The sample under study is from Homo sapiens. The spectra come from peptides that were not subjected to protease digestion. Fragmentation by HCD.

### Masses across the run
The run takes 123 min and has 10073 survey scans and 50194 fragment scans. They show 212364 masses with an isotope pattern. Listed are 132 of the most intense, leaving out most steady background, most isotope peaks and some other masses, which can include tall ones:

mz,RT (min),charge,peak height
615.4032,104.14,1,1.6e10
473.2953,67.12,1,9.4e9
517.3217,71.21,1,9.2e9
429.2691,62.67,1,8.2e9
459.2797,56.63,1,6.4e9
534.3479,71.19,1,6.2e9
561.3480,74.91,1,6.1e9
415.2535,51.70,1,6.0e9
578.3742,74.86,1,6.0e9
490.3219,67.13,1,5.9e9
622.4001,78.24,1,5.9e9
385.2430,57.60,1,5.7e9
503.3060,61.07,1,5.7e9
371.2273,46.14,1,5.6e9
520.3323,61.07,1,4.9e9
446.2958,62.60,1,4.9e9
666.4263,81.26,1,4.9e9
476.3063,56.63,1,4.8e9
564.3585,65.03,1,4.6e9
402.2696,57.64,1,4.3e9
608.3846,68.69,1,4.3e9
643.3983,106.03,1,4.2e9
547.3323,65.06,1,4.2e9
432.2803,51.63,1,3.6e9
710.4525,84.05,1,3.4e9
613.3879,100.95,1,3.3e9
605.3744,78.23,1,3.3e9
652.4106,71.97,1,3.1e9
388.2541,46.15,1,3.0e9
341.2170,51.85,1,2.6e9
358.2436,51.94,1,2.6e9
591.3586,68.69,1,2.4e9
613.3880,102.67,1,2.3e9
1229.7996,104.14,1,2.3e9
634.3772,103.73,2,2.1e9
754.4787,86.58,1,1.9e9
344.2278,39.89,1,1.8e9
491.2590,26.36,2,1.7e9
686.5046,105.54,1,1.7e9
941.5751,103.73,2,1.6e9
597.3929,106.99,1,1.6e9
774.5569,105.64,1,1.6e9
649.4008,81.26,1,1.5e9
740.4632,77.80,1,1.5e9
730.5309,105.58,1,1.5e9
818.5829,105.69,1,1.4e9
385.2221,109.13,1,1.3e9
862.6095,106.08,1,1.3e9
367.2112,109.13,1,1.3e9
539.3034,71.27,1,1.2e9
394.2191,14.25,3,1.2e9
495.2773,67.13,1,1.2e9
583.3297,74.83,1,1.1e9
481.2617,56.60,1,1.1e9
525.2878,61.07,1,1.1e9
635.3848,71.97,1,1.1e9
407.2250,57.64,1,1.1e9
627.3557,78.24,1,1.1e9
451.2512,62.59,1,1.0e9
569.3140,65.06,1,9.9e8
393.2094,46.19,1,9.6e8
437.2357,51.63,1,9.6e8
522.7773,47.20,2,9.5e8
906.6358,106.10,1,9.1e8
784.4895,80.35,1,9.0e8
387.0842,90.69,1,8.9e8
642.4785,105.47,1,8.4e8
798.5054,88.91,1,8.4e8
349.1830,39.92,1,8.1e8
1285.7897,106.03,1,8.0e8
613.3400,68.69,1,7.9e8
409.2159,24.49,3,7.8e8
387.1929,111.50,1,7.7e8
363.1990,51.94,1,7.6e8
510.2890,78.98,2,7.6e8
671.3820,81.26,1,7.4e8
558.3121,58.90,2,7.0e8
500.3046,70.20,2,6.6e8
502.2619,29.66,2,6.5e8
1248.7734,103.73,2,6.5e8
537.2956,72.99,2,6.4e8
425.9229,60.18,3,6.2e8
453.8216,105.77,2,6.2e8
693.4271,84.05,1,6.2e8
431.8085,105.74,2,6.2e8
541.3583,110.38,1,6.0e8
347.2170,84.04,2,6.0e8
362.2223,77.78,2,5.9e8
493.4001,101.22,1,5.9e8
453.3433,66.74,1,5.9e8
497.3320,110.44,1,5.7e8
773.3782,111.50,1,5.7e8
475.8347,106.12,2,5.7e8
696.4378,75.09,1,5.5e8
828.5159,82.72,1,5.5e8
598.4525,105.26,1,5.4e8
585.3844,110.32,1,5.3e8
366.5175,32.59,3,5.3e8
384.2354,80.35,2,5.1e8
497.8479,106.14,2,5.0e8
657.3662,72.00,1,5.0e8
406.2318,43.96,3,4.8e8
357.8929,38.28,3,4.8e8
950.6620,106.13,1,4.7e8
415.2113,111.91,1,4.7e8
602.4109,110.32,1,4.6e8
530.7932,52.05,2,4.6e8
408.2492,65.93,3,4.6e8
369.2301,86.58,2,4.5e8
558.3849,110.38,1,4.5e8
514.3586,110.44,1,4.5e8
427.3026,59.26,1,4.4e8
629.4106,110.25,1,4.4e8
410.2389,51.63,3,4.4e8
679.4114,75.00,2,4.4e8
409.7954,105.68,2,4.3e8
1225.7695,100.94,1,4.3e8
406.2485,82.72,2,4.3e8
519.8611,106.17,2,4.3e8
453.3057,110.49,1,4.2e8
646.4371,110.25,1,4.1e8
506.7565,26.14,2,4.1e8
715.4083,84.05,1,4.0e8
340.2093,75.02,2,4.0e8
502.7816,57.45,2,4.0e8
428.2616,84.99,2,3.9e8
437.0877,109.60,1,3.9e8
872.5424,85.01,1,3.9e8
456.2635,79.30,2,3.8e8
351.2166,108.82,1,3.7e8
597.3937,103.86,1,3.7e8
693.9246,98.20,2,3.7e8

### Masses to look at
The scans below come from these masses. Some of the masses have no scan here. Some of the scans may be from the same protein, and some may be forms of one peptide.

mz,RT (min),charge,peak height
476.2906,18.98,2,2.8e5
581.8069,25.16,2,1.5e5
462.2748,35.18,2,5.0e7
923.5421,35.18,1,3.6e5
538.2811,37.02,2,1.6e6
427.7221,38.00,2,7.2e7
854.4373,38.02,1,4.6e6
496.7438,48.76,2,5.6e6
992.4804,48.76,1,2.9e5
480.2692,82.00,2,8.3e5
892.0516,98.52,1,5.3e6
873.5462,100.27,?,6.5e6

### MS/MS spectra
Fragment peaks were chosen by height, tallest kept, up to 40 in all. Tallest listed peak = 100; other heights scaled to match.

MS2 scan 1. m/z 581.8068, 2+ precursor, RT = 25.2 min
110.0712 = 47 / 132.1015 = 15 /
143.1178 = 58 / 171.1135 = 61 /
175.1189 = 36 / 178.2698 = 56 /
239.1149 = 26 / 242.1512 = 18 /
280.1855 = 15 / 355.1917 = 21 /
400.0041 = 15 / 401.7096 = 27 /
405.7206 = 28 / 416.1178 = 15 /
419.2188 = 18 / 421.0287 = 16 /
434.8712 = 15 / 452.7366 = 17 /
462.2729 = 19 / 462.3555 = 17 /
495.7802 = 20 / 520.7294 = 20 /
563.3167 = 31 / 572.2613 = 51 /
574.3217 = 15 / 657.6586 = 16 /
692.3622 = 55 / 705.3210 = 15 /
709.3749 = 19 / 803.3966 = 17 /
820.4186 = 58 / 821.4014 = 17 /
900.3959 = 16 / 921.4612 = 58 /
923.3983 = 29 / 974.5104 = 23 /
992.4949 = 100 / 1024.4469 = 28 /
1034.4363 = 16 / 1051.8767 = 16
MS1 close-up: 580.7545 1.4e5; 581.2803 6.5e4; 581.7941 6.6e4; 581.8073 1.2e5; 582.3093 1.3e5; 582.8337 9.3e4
Sequence: AVATQETSTVR
Confidence: 99%
From: Low-density lipoprotein receptor (LDLR, P01130)
Peak annotations:
110.0712 = 47 (?) / 132.1015 = 15 (?) /
143.1178 = 58 (a2) / 171.1135 = 61 (b2) /
175.1189 = 36 (y1) / 178.2698 = 56 (?) /
239.1149 = 26 (?) / 242.1512 = 18 (b3) /
280.1855 = 15 (?) / 355.1917 = 21 (?) /
400.0041 = 15 (?) / 401.7096 = 27 (y7-H2O²⁺) /
405.7206 = 28 (?) / 416.1178 = 15 (?) /
419.2188 = 18 (?) / 421.0287 = 16 (?) /
434.8712 = 15 (?) / 452.7366 = 17 (?) /
462.2729 = 19 (y4) / 462.3555 = 17 (?) /
495.7802 = 20 (?) / 520.7294 = 20 (?) /
563.3167 = 31 (y5) / 572.2613 = 51 (?) /
574.3217 = 15 (?) / 657.6586 = 16 (?) /
692.3622 = 55 (y6) / 705.3210 = 15 (?) /
709.3749 = 19 (?) / 803.3966 = 17 (y7-NH3) /
820.4186 = 58 (y7) / 821.4014 = 17 (?) /
900.3959 = 16 (?) / 921.4612 = 58 (y8) /
923.3983 = 29 (?) / 974.5104 = 23 (?) /
992.4949 = 100 (y9) / 1024.4469 = 28 (?) /
1034.4363 = 16 (?) / 1051.8767 = 16 (?)

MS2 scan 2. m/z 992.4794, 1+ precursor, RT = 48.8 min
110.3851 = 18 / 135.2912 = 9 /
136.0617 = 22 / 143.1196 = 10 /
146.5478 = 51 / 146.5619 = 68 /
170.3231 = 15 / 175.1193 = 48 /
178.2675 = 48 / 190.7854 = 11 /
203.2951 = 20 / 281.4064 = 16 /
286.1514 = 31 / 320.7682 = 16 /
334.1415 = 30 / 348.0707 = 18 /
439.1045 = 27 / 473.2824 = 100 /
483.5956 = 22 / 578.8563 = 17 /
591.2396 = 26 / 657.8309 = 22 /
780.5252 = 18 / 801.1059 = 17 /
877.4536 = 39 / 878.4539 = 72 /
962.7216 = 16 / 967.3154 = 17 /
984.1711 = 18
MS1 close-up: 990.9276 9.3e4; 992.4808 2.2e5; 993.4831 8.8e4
Sequence: DAFADAVQR
Confidence: 98%
From: Far upstream element-binding protein 2 (KHSRP, Q92945)
Peak annotations:
110.3851 = 18 (?) / 135.2912 = 9 (?) /
136.0617 = 22 (?) / 143.1196 = 10 (?) /
146.5478 = 51 (?) / 146.5619 = 68 (?) /
170.3231 = 15 (?) / 175.1193 = 48 (y1) /
178.2675 = 48 (?) / 190.7854 = 11 (?) /
203.2951 = 20 (?) / 281.4064 = 16 (?) /
286.1514 = 31 (?) / 320.7682 = 16 (?) /
334.1415 = 30 (b3) / 348.0707 = 18 (?) /
439.1045 = 27 (?) / 473.2824 = 100 (y4) /
483.5956 = 22 (?) / 578.8563 = 17 (?) /
591.2396 = 26 (b6) / 657.8309 = 22 (?) /
780.5252 = 18 (?) / 801.1059 = 17 (?) /
877.4536 = 39 (y8) / 878.4539 = 72 (?) /
962.7216 = 16 (?) / 967.3154 = 17 (?) /
984.1711 = 18 (?)

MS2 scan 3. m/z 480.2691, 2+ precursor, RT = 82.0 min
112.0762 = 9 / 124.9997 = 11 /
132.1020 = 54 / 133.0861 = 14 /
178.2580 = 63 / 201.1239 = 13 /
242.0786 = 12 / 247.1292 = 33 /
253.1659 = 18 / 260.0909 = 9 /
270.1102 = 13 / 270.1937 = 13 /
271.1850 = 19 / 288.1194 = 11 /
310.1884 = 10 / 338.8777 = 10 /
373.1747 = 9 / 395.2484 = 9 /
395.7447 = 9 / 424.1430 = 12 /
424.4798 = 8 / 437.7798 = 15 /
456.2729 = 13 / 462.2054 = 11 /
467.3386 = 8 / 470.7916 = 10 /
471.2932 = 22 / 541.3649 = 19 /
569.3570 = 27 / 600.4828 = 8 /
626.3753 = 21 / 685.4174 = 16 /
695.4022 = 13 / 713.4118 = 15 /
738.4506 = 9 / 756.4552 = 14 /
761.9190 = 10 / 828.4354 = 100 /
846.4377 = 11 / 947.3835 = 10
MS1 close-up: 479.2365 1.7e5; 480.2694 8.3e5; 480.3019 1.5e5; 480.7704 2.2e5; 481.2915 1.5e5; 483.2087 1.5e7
Sequence: IRWIGSDL
Confidence: 99%
From: Transcription factor E2F6 (E2F6, O75461)
Peak annotations:
112.0762 = 9 (?) / 124.9997 = 11 (?) /
132.1020 = 54 (y1) / 133.0861 = 14 (?) /
178.2580 = 63 (?) / 201.1239 = 13 (?) /
242.0786 = 12 (?) / 247.1292 = 33 (y2) /
253.1659 = 18 (b2-NH3) / 260.0909 = 9 (?) /
270.1102 = 13 (?) / 270.1937 = 13 (b2) /
271.1850 = 19 (?) / 288.1194 = 11 (?) /
310.1884 = 10 (?) / 338.8777 = 10 (?) /
373.1747 = 9 (y4-H2O) / 395.2484 = 9 (?) /
395.7447 = 9 (?) / 424.1430 = 12 (?) /
424.4798 = 8 (?) / 437.7798 = 15 (?) /
456.2729 = 13 (b3) / 462.2054 = 11 (?) /
467.3386 = 8 (?) / 470.7916 = 10 (?) /
471.2932 = 22 (?) / 541.3649 = 19 (a4) /
569.3570 = 27 (b4) / 600.4828 = 8 (?) /
626.3753 = 21 (b5) / 685.4174 = 16 (a6) /
695.4022 = 13 (b6-H2O) / 713.4118 = 15 (b6) /
738.4506 = 9 (?) / 756.4552 = 14 (?) /
761.9190 = 10 (?) / 828.4354 = 100 (b7) /
846.4377 = 11 (y7) / 947.3835 = 10 (?)

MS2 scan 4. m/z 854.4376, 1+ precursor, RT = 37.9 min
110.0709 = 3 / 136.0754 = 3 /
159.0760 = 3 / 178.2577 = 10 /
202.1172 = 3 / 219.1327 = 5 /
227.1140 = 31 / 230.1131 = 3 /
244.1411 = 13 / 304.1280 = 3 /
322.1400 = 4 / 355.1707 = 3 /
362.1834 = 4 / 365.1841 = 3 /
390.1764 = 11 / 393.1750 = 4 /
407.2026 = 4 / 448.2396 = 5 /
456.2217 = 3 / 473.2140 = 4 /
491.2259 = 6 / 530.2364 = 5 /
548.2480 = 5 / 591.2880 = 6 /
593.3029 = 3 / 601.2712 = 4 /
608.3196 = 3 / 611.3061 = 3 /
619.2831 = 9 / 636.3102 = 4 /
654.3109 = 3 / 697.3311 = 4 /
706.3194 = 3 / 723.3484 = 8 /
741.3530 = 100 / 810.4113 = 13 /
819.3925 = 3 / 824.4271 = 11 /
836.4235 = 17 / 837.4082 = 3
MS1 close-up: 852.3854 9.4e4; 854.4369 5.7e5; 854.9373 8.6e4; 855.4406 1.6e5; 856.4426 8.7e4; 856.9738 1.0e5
Sequence: SRYTGASL
Confidence: 99%
From: Histone deacetylase 3 (HDAC3, O15379)
Peak annotations:
110.0709 = 3 (?) / 136.0754 = 3 (imm. Y) /
159.0760 = 3 (?) / 178.2577 = 10 (?) /
202.1172 = 3 (?) / 219.1327 = 5 (y2) /
227.1140 = 31 (?) / 230.1131 = 3 (internal-TGA) /
244.1411 = 13 (b2) / 304.1280 = 3 (internal-YTG-H2O) /
322.1400 = 4 (internal-YTG) / 355.1707 = 3 (?) /
362.1834 = 4 (?) / 365.1841 = 3 (?) /
390.1764 = 11 (?) / 393.1750 = 4 (internal-YTGA) /
407.2026 = 4 (b3) / 448.2396 = 5 (y5) /
456.2217 = 3 (?) / 473.2140 = 4 (?) /
491.2259 = 6 (b4-NH3) / 530.2364 = 5 (?) /
548.2480 = 5 (b5-NH3) / 591.2880 = 6 (?) /
593.3029 = 3 (y6-H2O) / 601.2712 = 4 (?) /
608.3196 = 3 (a6) / 611.3061 = 3 (y6) /
619.2831 = 9 (b6-NH3) / 636.3102 = 4 (b6) /
654.3109 = 3 (?) / 697.3311 = 4 (?) /
706.3194 = 3 (b7-NH3) / 723.3484 = 8 (b7) /
741.3530 = 100 (?) / 810.4113 = 13 (?) /
819.3925 = 3 (?) / 824.4271 = 11 (?) /
836.4235 = 17 (parent-H2O) / 837.4082 = 3 (parent-NH3)

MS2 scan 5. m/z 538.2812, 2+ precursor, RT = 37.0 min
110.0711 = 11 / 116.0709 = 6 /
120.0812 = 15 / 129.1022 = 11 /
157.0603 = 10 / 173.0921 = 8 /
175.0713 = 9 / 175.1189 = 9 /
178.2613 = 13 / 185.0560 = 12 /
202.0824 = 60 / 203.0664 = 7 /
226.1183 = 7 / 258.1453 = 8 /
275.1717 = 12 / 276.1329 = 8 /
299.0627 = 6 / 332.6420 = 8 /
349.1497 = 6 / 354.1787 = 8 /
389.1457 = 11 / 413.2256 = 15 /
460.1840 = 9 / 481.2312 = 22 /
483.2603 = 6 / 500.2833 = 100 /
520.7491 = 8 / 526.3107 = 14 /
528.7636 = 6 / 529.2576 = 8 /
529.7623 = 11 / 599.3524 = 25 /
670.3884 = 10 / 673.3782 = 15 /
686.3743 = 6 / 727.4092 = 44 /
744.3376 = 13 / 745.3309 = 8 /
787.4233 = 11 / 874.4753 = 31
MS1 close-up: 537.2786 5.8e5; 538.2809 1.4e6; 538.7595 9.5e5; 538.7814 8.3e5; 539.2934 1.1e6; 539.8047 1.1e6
Sequence: SNFGAVPQQK
Confidence: 99%
From: Transcription factor E2F6 (E2F6, O75461)
Peak annotations:
110.0711 = 11 (?) / 116.0709 = 6 (?) /
120.0812 = 15 (imm. F) / 129.1022 = 11 (y1-H2O) /
157.0603 = 10 (?) / 173.0921 = 8 (?) /
175.0713 = 9 (?) / 175.1189 = 9 (?) /
178.2613 = 13 (?) / 185.0560 = 12 (b2-NH3) /
202.0824 = 60 (b2) / 203.0664 = 7 (?) /
226.1183 = 7 (internal-PQ) / 258.1453 = 8 (y2-NH3) /
275.1717 = 12 (y2) / 276.1329 = 8 (internal-FGA) /
299.0627 = 6 (?) / 332.6420 = 8 (?) /
349.1497 = 6 (b3) / 354.1787 = 8 (internal-PQQ) /
389.1457 = 11 (b4-NH3) / 413.2256 = 15 (?) /
460.1840 = 9 (b5-NH3) / 481.2312 = 22 (?) /
483.2603 = 6 (y4-NH3) / 500.2833 = 100 (y4) /
520.7491 = 8 (?) / 526.3107 = 14 (?) /
528.7636 = 6 (?) / 529.2576 = 8 (?) /
529.7623 = 11 (parent-NH3²⁺) / 599.3524 = 25 (y5) /
670.3884 = 10 (y6) / 673.3782 = 15 (?) /
686.3743 = 6 (?) / 727.4092 = 44 (y7) /
744.3376 = 13 (?) / 745.3309 = 8 (?) /
787.4233 = 11 (?) / 874.4753 = 31 (y8)
Probable second peptide in the scan: DSSNFITHR [z=2] - y1 175.1189, b2 203.0664, y3 413.2256, y4 526.3107, y5 673.3782, y6 787.4233

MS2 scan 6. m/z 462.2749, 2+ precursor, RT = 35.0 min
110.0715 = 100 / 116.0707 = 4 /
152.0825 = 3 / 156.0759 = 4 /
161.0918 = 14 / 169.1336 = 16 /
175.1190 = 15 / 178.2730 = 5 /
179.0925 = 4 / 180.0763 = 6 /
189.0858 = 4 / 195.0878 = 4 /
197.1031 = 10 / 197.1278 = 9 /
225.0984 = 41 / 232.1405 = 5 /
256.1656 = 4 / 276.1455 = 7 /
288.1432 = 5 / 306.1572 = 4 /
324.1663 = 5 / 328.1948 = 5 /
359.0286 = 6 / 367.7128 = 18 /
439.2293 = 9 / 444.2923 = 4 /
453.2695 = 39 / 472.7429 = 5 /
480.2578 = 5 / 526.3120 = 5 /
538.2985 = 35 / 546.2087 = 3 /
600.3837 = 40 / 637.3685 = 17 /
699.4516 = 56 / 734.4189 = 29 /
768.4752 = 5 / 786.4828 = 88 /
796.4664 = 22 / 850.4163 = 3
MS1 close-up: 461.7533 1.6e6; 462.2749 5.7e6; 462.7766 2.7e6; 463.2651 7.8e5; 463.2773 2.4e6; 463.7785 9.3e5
Sequence: HSVGVVIGR
Confidence: 99%
From: Far upstream element-binding protein 2 (KHSRP, Q92945)
Peak annotations:
110.0715 = 100 (imm. H) / 116.0707 = 4 (?) /
152.0825 = 3 (?) / 156.0759 = 4 (?) /
161.0918 = 14 (?) / 169.1336 = 16 (?) /
175.1190 = 15 (y1) / 178.2730 = 5 (?) /
179.0925 = 4 (?) / 180.0763 = 6 (?) /
189.0858 = 4 (?) / 195.0878 = 4 (?) /
197.1031 = 10 (a2) / 197.1278 = 9 (?) /
225.0984 = 41 (b2) / 232.1405 = 5 (y2) /
256.1656 = 4 (internal-VGV) / 276.1455 = 7 (?) /
288.1432 = 5 (?) / 306.1572 = 4 (b3-H2O) /
324.1663 = 5 (b3) / 328.1948 = 5 (y3-NH3) /
359.0286 = 6 (?) / 367.7128 = 18 (?) /
439.2293 = 9 (?) / 444.2923 = 4 (y4) /
453.2695 = 39 (parent-H2O²⁺) / 472.7429 = 5 (?) /
480.2578 = 5 (b5) / 526.3120 = 5 (?) /
538.2985 = 35 (?) / 546.2087 = 3 (?) /
600.3837 = 40 (y6) / 637.3685 = 17 (?) /
699.4516 = 56 (y7) / 734.4189 = 29 (?) /
768.4752 = 5 (y8-H2O) / 786.4828 = 88 (y8) /
796.4664 = 22 (?) / 850.4163 = 3 (?)

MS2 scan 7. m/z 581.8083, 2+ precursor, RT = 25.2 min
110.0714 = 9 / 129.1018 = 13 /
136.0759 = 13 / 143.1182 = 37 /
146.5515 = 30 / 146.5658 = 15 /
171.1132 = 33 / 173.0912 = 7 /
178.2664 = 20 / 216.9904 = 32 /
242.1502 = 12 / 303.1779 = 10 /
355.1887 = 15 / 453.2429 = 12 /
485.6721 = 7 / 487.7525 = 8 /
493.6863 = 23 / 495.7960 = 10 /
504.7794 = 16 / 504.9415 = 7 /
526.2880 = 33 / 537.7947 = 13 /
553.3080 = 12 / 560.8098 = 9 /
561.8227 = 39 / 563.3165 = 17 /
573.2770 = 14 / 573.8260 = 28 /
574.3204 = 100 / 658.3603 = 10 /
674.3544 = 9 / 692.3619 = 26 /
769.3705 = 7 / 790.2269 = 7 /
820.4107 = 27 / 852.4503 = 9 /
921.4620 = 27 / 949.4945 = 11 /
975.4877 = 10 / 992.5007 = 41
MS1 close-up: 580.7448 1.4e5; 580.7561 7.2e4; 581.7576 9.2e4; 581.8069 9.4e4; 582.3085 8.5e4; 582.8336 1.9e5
The same precursor as scan 1 and at about the same time. The peaks in common include that scan's b2, b3, y5, y6, y7, y8 and y9.
Sequence: AVATQETSTVR
Confidence: 99%
From: Low-density lipoprotein receptor (LDLR, P01130)
Peak annotations:
110.0714 = 9 (?) / 129.1018 = 13 (?) /
136.0759 = 13 (?) / 143.1182 = 37 (a2) /
146.5515 = 30 (?) / 146.5658 = 15 (?) /
171.1132 = 33 (b2) / 173.0912 = 7 (?) /
178.2664 = 20 (?) / 216.9904 = 32 (?) /
242.1502 = 12 (b3) / 303.1779 = 10 (?) /
355.1887 = 15 (?) / 453.2429 = 12 (b5-H2O) /
485.6721 = 7 (?) / 487.7525 = 8 (y9-H2O²⁺) /
493.6863 = 23 (?) / 495.7960 = 10 (?) /
504.7794 = 16 (?) / 504.9415 = 7 (?) /
526.2880 = 33 (?) / 537.7947 = 13 (?) /
553.3080 = 12 (?) / 560.8098 = 9 (?) /
561.8227 = 39 (?) / 563.3165 = 17 (y5) /
573.2770 = 14 (?) / 573.8260 = 28 (?) /
574.3204 = 100 (?) / 658.3603 = 10 (?) /
674.3544 = 9 (y6-H2O) / 692.3619 = 26 (y6) /
769.3705 = 7 (?) / 790.2269 = 7 (?) /
820.4107 = 27 (y7) / 852.4503 = 9 (?) /
921.4620 = 27 (y8) / 949.4945 = 11 (?) /
975.4877 = 10 (y9-NH3) / 992.5007 = 41 (y9)

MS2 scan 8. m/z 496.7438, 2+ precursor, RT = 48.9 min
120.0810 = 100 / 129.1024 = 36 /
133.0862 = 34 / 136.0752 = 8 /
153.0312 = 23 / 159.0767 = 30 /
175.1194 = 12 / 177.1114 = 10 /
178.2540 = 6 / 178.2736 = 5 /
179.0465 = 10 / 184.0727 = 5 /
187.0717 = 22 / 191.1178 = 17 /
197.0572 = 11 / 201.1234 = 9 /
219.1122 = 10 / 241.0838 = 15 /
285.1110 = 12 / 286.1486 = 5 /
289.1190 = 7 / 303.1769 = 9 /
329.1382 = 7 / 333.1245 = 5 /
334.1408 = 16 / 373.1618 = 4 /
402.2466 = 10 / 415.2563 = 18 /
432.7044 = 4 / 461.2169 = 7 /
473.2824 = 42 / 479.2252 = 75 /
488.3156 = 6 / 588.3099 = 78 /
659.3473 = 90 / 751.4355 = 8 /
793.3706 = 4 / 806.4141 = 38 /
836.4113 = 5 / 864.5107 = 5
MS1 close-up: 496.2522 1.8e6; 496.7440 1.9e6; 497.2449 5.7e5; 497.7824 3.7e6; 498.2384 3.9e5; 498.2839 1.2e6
Same neutral mass as scan 2, in a different charge state and at about the same time. The peaks in common include that scan's b3, y1 and y4.
Sequence: DAFADAVQR
Confidence: 99%
From: Far upstream element-binding protein 2 (KHSRP, Q92945)
Peak annotations:
120.0810 = 100 (imm. F) / 129.1024 = 36 (?) /
133.0862 = 34 (?) / 136.0752 = 8 (?) /
153.0312 = 23 (?) / 159.0767 = 30 (a2) /
175.1194 = 12 (y1) / 177.1114 = 10 (?) /
178.2540 = 6 (?) / 178.2736 = 5 (?) /
179.0465 = 10 (?) / 184.0727 = 5 (?) /
187.0717 = 22 (b2) / 191.1178 = 17 (internal-AF-CO) /
197.0572 = 11 (?) / 201.1234 = 9 (?) /
219.1122 = 10 (internal-AF) / 241.0838 = 15 (?) /
285.1110 = 12 (?) / 286.1486 = 5 (y2-NH3) /
289.1190 = 7 (?) / 303.1769 = 9 (y2) /
329.1382 = 7 (?) / 333.1245 = 5 (?) /
334.1408 = 16 (b3) / 373.1618 = 4 (?) /
402.2466 = 10 (y3) / 415.2563 = 18 (?) /
432.7044 = 4 (?) / 461.2169 = 7 (?) /
473.2824 = 42 (y4) / 479.2252 = 75 (?) /
488.3156 = 6 (?) / 588.3099 = 78 (y5) /
659.3473 = 90 (y6) / 751.4355 = 8 (?) /
793.3706 = 4 (?) / 806.4141 = 38 (y7) /
836.4113 = 5 (?) / 864.5107 = 5 (?)

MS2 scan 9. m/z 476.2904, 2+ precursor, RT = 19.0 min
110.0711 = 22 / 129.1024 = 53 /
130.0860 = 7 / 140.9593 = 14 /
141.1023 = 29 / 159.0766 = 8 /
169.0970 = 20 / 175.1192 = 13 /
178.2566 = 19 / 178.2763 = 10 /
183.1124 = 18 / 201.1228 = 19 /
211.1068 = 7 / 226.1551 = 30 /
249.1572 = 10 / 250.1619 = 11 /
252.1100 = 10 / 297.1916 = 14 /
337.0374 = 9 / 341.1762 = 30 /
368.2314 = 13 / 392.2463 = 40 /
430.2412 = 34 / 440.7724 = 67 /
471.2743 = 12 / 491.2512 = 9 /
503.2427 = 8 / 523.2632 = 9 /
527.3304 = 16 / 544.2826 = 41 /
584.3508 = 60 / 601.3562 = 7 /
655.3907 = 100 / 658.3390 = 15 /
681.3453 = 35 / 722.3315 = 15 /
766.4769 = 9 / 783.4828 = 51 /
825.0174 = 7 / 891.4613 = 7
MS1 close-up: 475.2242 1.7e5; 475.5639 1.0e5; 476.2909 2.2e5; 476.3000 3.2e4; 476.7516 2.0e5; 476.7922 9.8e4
Sequence: APKAGPGVVR
Confidence: 98%
From: Microtubule-associated protein RP/EB family member 1 (MAPRE1, Q15691)
Peak annotations:
110.0711 = 22 (?) / 129.1024 = 53 (?) /
130.0860 = 7 (?) / 140.9593 = 14 (?) /
141.1023 = 29 (a2) / 159.0766 = 8 (?) /
169.0970 = 20 (b2) / 175.1192 = 13 (y1) /
178.2566 = 19 (?) / 178.2763 = 10 (?) /
183.1124 = 18 (?) / 201.1228 = 19 (?) /
211.1068 = 7 (?) / 226.1551 = 30 (internal-PK) /
249.1572 = 10 (?) / 250.1619 = 11 (?) /
252.1100 = 10 (?) / 297.1916 = 14 (b3) /
337.0374 = 9 (?) / 341.1762 = 30 (?) /
368.2314 = 13 (b4) / 392.2463 = 40 (y8²⁺) /
430.2412 = 34 (?) / 440.7724 = 67 (y9²⁺) /
471.2743 = 12 (?) / 491.2512 = 9 (?) /
503.2427 = 8 (?) / 523.2632 = 9 (?) /
527.3304 = 16 (y5) / 544.2826 = 41 (?) /
584.3508 = 60 (y6) / 601.3562 = 7 (?) /
655.3907 = 100 (y7) / 658.3390 = 15 (?) /
681.3453 = 35 (?) / 722.3315 = 15 (?) /
766.4769 = 9 (?) / 783.4828 = 51 (y8) /
825.0174 = 7 (?) / 891.4613 = 7 (?)

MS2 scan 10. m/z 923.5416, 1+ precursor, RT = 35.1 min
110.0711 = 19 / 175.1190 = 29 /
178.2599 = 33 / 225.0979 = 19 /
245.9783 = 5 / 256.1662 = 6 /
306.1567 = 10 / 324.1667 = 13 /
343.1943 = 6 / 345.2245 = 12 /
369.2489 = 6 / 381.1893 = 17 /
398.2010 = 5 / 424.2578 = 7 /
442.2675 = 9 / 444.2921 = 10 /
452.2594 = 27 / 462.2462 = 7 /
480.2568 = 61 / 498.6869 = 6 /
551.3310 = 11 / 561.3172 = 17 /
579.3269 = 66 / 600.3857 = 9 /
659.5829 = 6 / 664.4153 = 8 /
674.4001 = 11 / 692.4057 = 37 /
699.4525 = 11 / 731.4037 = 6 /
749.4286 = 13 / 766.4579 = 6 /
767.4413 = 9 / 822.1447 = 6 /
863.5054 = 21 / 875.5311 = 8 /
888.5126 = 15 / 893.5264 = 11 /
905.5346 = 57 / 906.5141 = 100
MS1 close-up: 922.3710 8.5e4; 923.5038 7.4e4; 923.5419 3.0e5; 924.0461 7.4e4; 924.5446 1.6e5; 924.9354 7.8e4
Same neutral mass as scan 6, at another charge and at about the same time. The peaks in common include that scan's b2, b3, b5, y1, y4, y6 and y7.
Sequence: HSVGVVIGR
Confidence: 99%
From: Far upstream element-binding protein 2 (KHSRP, Q92945)
Peak annotations:
110.0711 = 19 (imm. H) / 175.1190 = 29 (y1) /
178.2599 = 33 (?) / 225.0979 = 19 (b2) /
245.9783 = 5 (?) / 256.1662 = 6 (internal-VGV) /
306.1567 = 10 (?) / 324.1667 = 13 (b3) /
343.1943 = 6 (?) / 345.2245 = 12 (y3) /
369.2489 = 6 (internal-GVVI) / 381.1893 = 17 (b4) /
398.2010 = 5 (?) / 424.2578 = 7 (?) /
442.2675 = 9 (?) / 444.2921 = 10 (y4) /
452.2594 = 27 (a5) / 462.2462 = 7 (b5-H2O) /
480.2568 = 61 (b5) / 498.6869 = 6 (?) /
551.3310 = 11 (a6) / 561.3172 = 17 (b6-H2O) /
579.3269 = 66 (b6) / 600.3857 = 9 (y6) /
659.5829 = 6 (?) / 664.4153 = 8 (a7) /
674.4001 = 11 (b7-H2O) / 692.4057 = 37 (b7) /
699.4525 = 11 (y7) / 731.4037 = 6 (?) /
749.4286 = 13 (b8) / 766.4579 = 6 (?) /
767.4413 = 9 (?) / 822.1447 = 6 (?) /
863.5054 = 21 (?) / 875.5311 = 8 (?) /
888.5126 = 15 (?) / 893.5264 = 11 (?) /
905.5346 = 57 (parent-H2O) / 906.5141 = 100 (parent-NH3)

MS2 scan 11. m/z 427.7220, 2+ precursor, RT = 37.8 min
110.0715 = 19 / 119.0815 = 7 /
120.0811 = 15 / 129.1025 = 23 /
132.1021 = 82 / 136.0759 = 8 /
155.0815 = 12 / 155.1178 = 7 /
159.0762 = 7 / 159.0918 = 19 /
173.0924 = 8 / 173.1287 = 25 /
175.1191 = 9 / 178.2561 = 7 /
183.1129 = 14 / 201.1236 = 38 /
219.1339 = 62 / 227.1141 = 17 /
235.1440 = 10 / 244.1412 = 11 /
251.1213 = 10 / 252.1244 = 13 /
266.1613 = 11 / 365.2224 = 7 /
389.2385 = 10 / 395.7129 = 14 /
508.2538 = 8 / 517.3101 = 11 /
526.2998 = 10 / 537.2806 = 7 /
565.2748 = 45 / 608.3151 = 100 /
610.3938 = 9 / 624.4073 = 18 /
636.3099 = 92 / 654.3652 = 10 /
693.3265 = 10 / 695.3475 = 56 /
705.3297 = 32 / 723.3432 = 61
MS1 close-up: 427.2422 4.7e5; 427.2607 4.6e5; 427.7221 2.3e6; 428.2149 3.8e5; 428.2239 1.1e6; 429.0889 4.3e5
The same neutral mass as scan 4, at another charge and at about the same time. Shared peaks include that scan's b2, b6, b7 and y2.
Sequence: SRYTGASL
Confidence: 98%
From: Histone deacetylase 3 (HDAC3, O15379)
Peak annotations:
110.0715 = 19 (?) / 119.0815 = 7 (?) /
120.0811 = 15 (?) / 129.1025 = 23 (?) /
132.1021 = 82 (y1) / 136.0759 = 8 (imm. Y) /
155.0815 = 12 (?) / 155.1178 = 7 (?) /
159.0762 = 7 (internal-TG) / 159.0918 = 19 (?) /
173.0924 = 8 (?) / 173.1287 = 25 (?) /
175.1191 = 9 (?) / 178.2561 = 7 (?) /
183.1129 = 14 (?) / 201.1236 = 38 (y2-H2O) /
219.1339 = 62 (y2) / 227.1141 = 17 (b2-NH3) /
235.1440 = 10 (?) / 244.1412 = 11 (b2) /
251.1213 = 10 (?) / 252.1244 = 13 (?) /
266.1613 = 11 (?) / 365.2224 = 7 (?) /
389.2385 = 10 (?) / 395.7129 = 14 (?) /
508.2538 = 8 (b4) / 517.3101 = 11 (?) /
526.2998 = 10 (?) / 537.2806 = 7 (a5) /
565.2748 = 45 (b5) / 608.3151 = 100 (a6) /
610.3938 = 9 (?) / 624.4073 = 18 (?) /
636.3099 = 92 (b6) / 654.3652 = 10 (?) /
693.3265 = 10 (?) / 695.3475 = 56 (a7) /
705.3297 = 32 (b7-H2O) / 723.3432 = 61 (b7)

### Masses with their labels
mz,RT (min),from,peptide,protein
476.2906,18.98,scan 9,APKAGPGVVR,MAPRE1
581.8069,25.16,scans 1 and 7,AVATQETSTVR,LDLR
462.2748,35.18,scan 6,HSVGVVIGR,KHSRP
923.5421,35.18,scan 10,HSVGVVIGR,KHSRP
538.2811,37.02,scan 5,SNFGAVPQQK,E2F6
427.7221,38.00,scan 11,SRYTGASL,HDAC3
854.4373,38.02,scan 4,SRYTGASL,HDAC3
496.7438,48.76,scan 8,DAFADAVQR,KHSRP
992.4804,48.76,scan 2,DAFADAVQR,KHSRP
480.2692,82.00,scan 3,IRWIGSDL,E2F6
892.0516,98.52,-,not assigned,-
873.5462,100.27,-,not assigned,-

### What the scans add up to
- Scans 2, 6, 8 and 10: 2 peptides of Far upstream element-binding protein 2 (KHSRP, Q92945). These scans cover residues 72-80 and 332-340 of its 711 residues.
- Scans 3 and 5: 2 peptides of Transcription factor E2F6 (E2F6, O75461). These scans cover residues 124-141 of its 281 residues.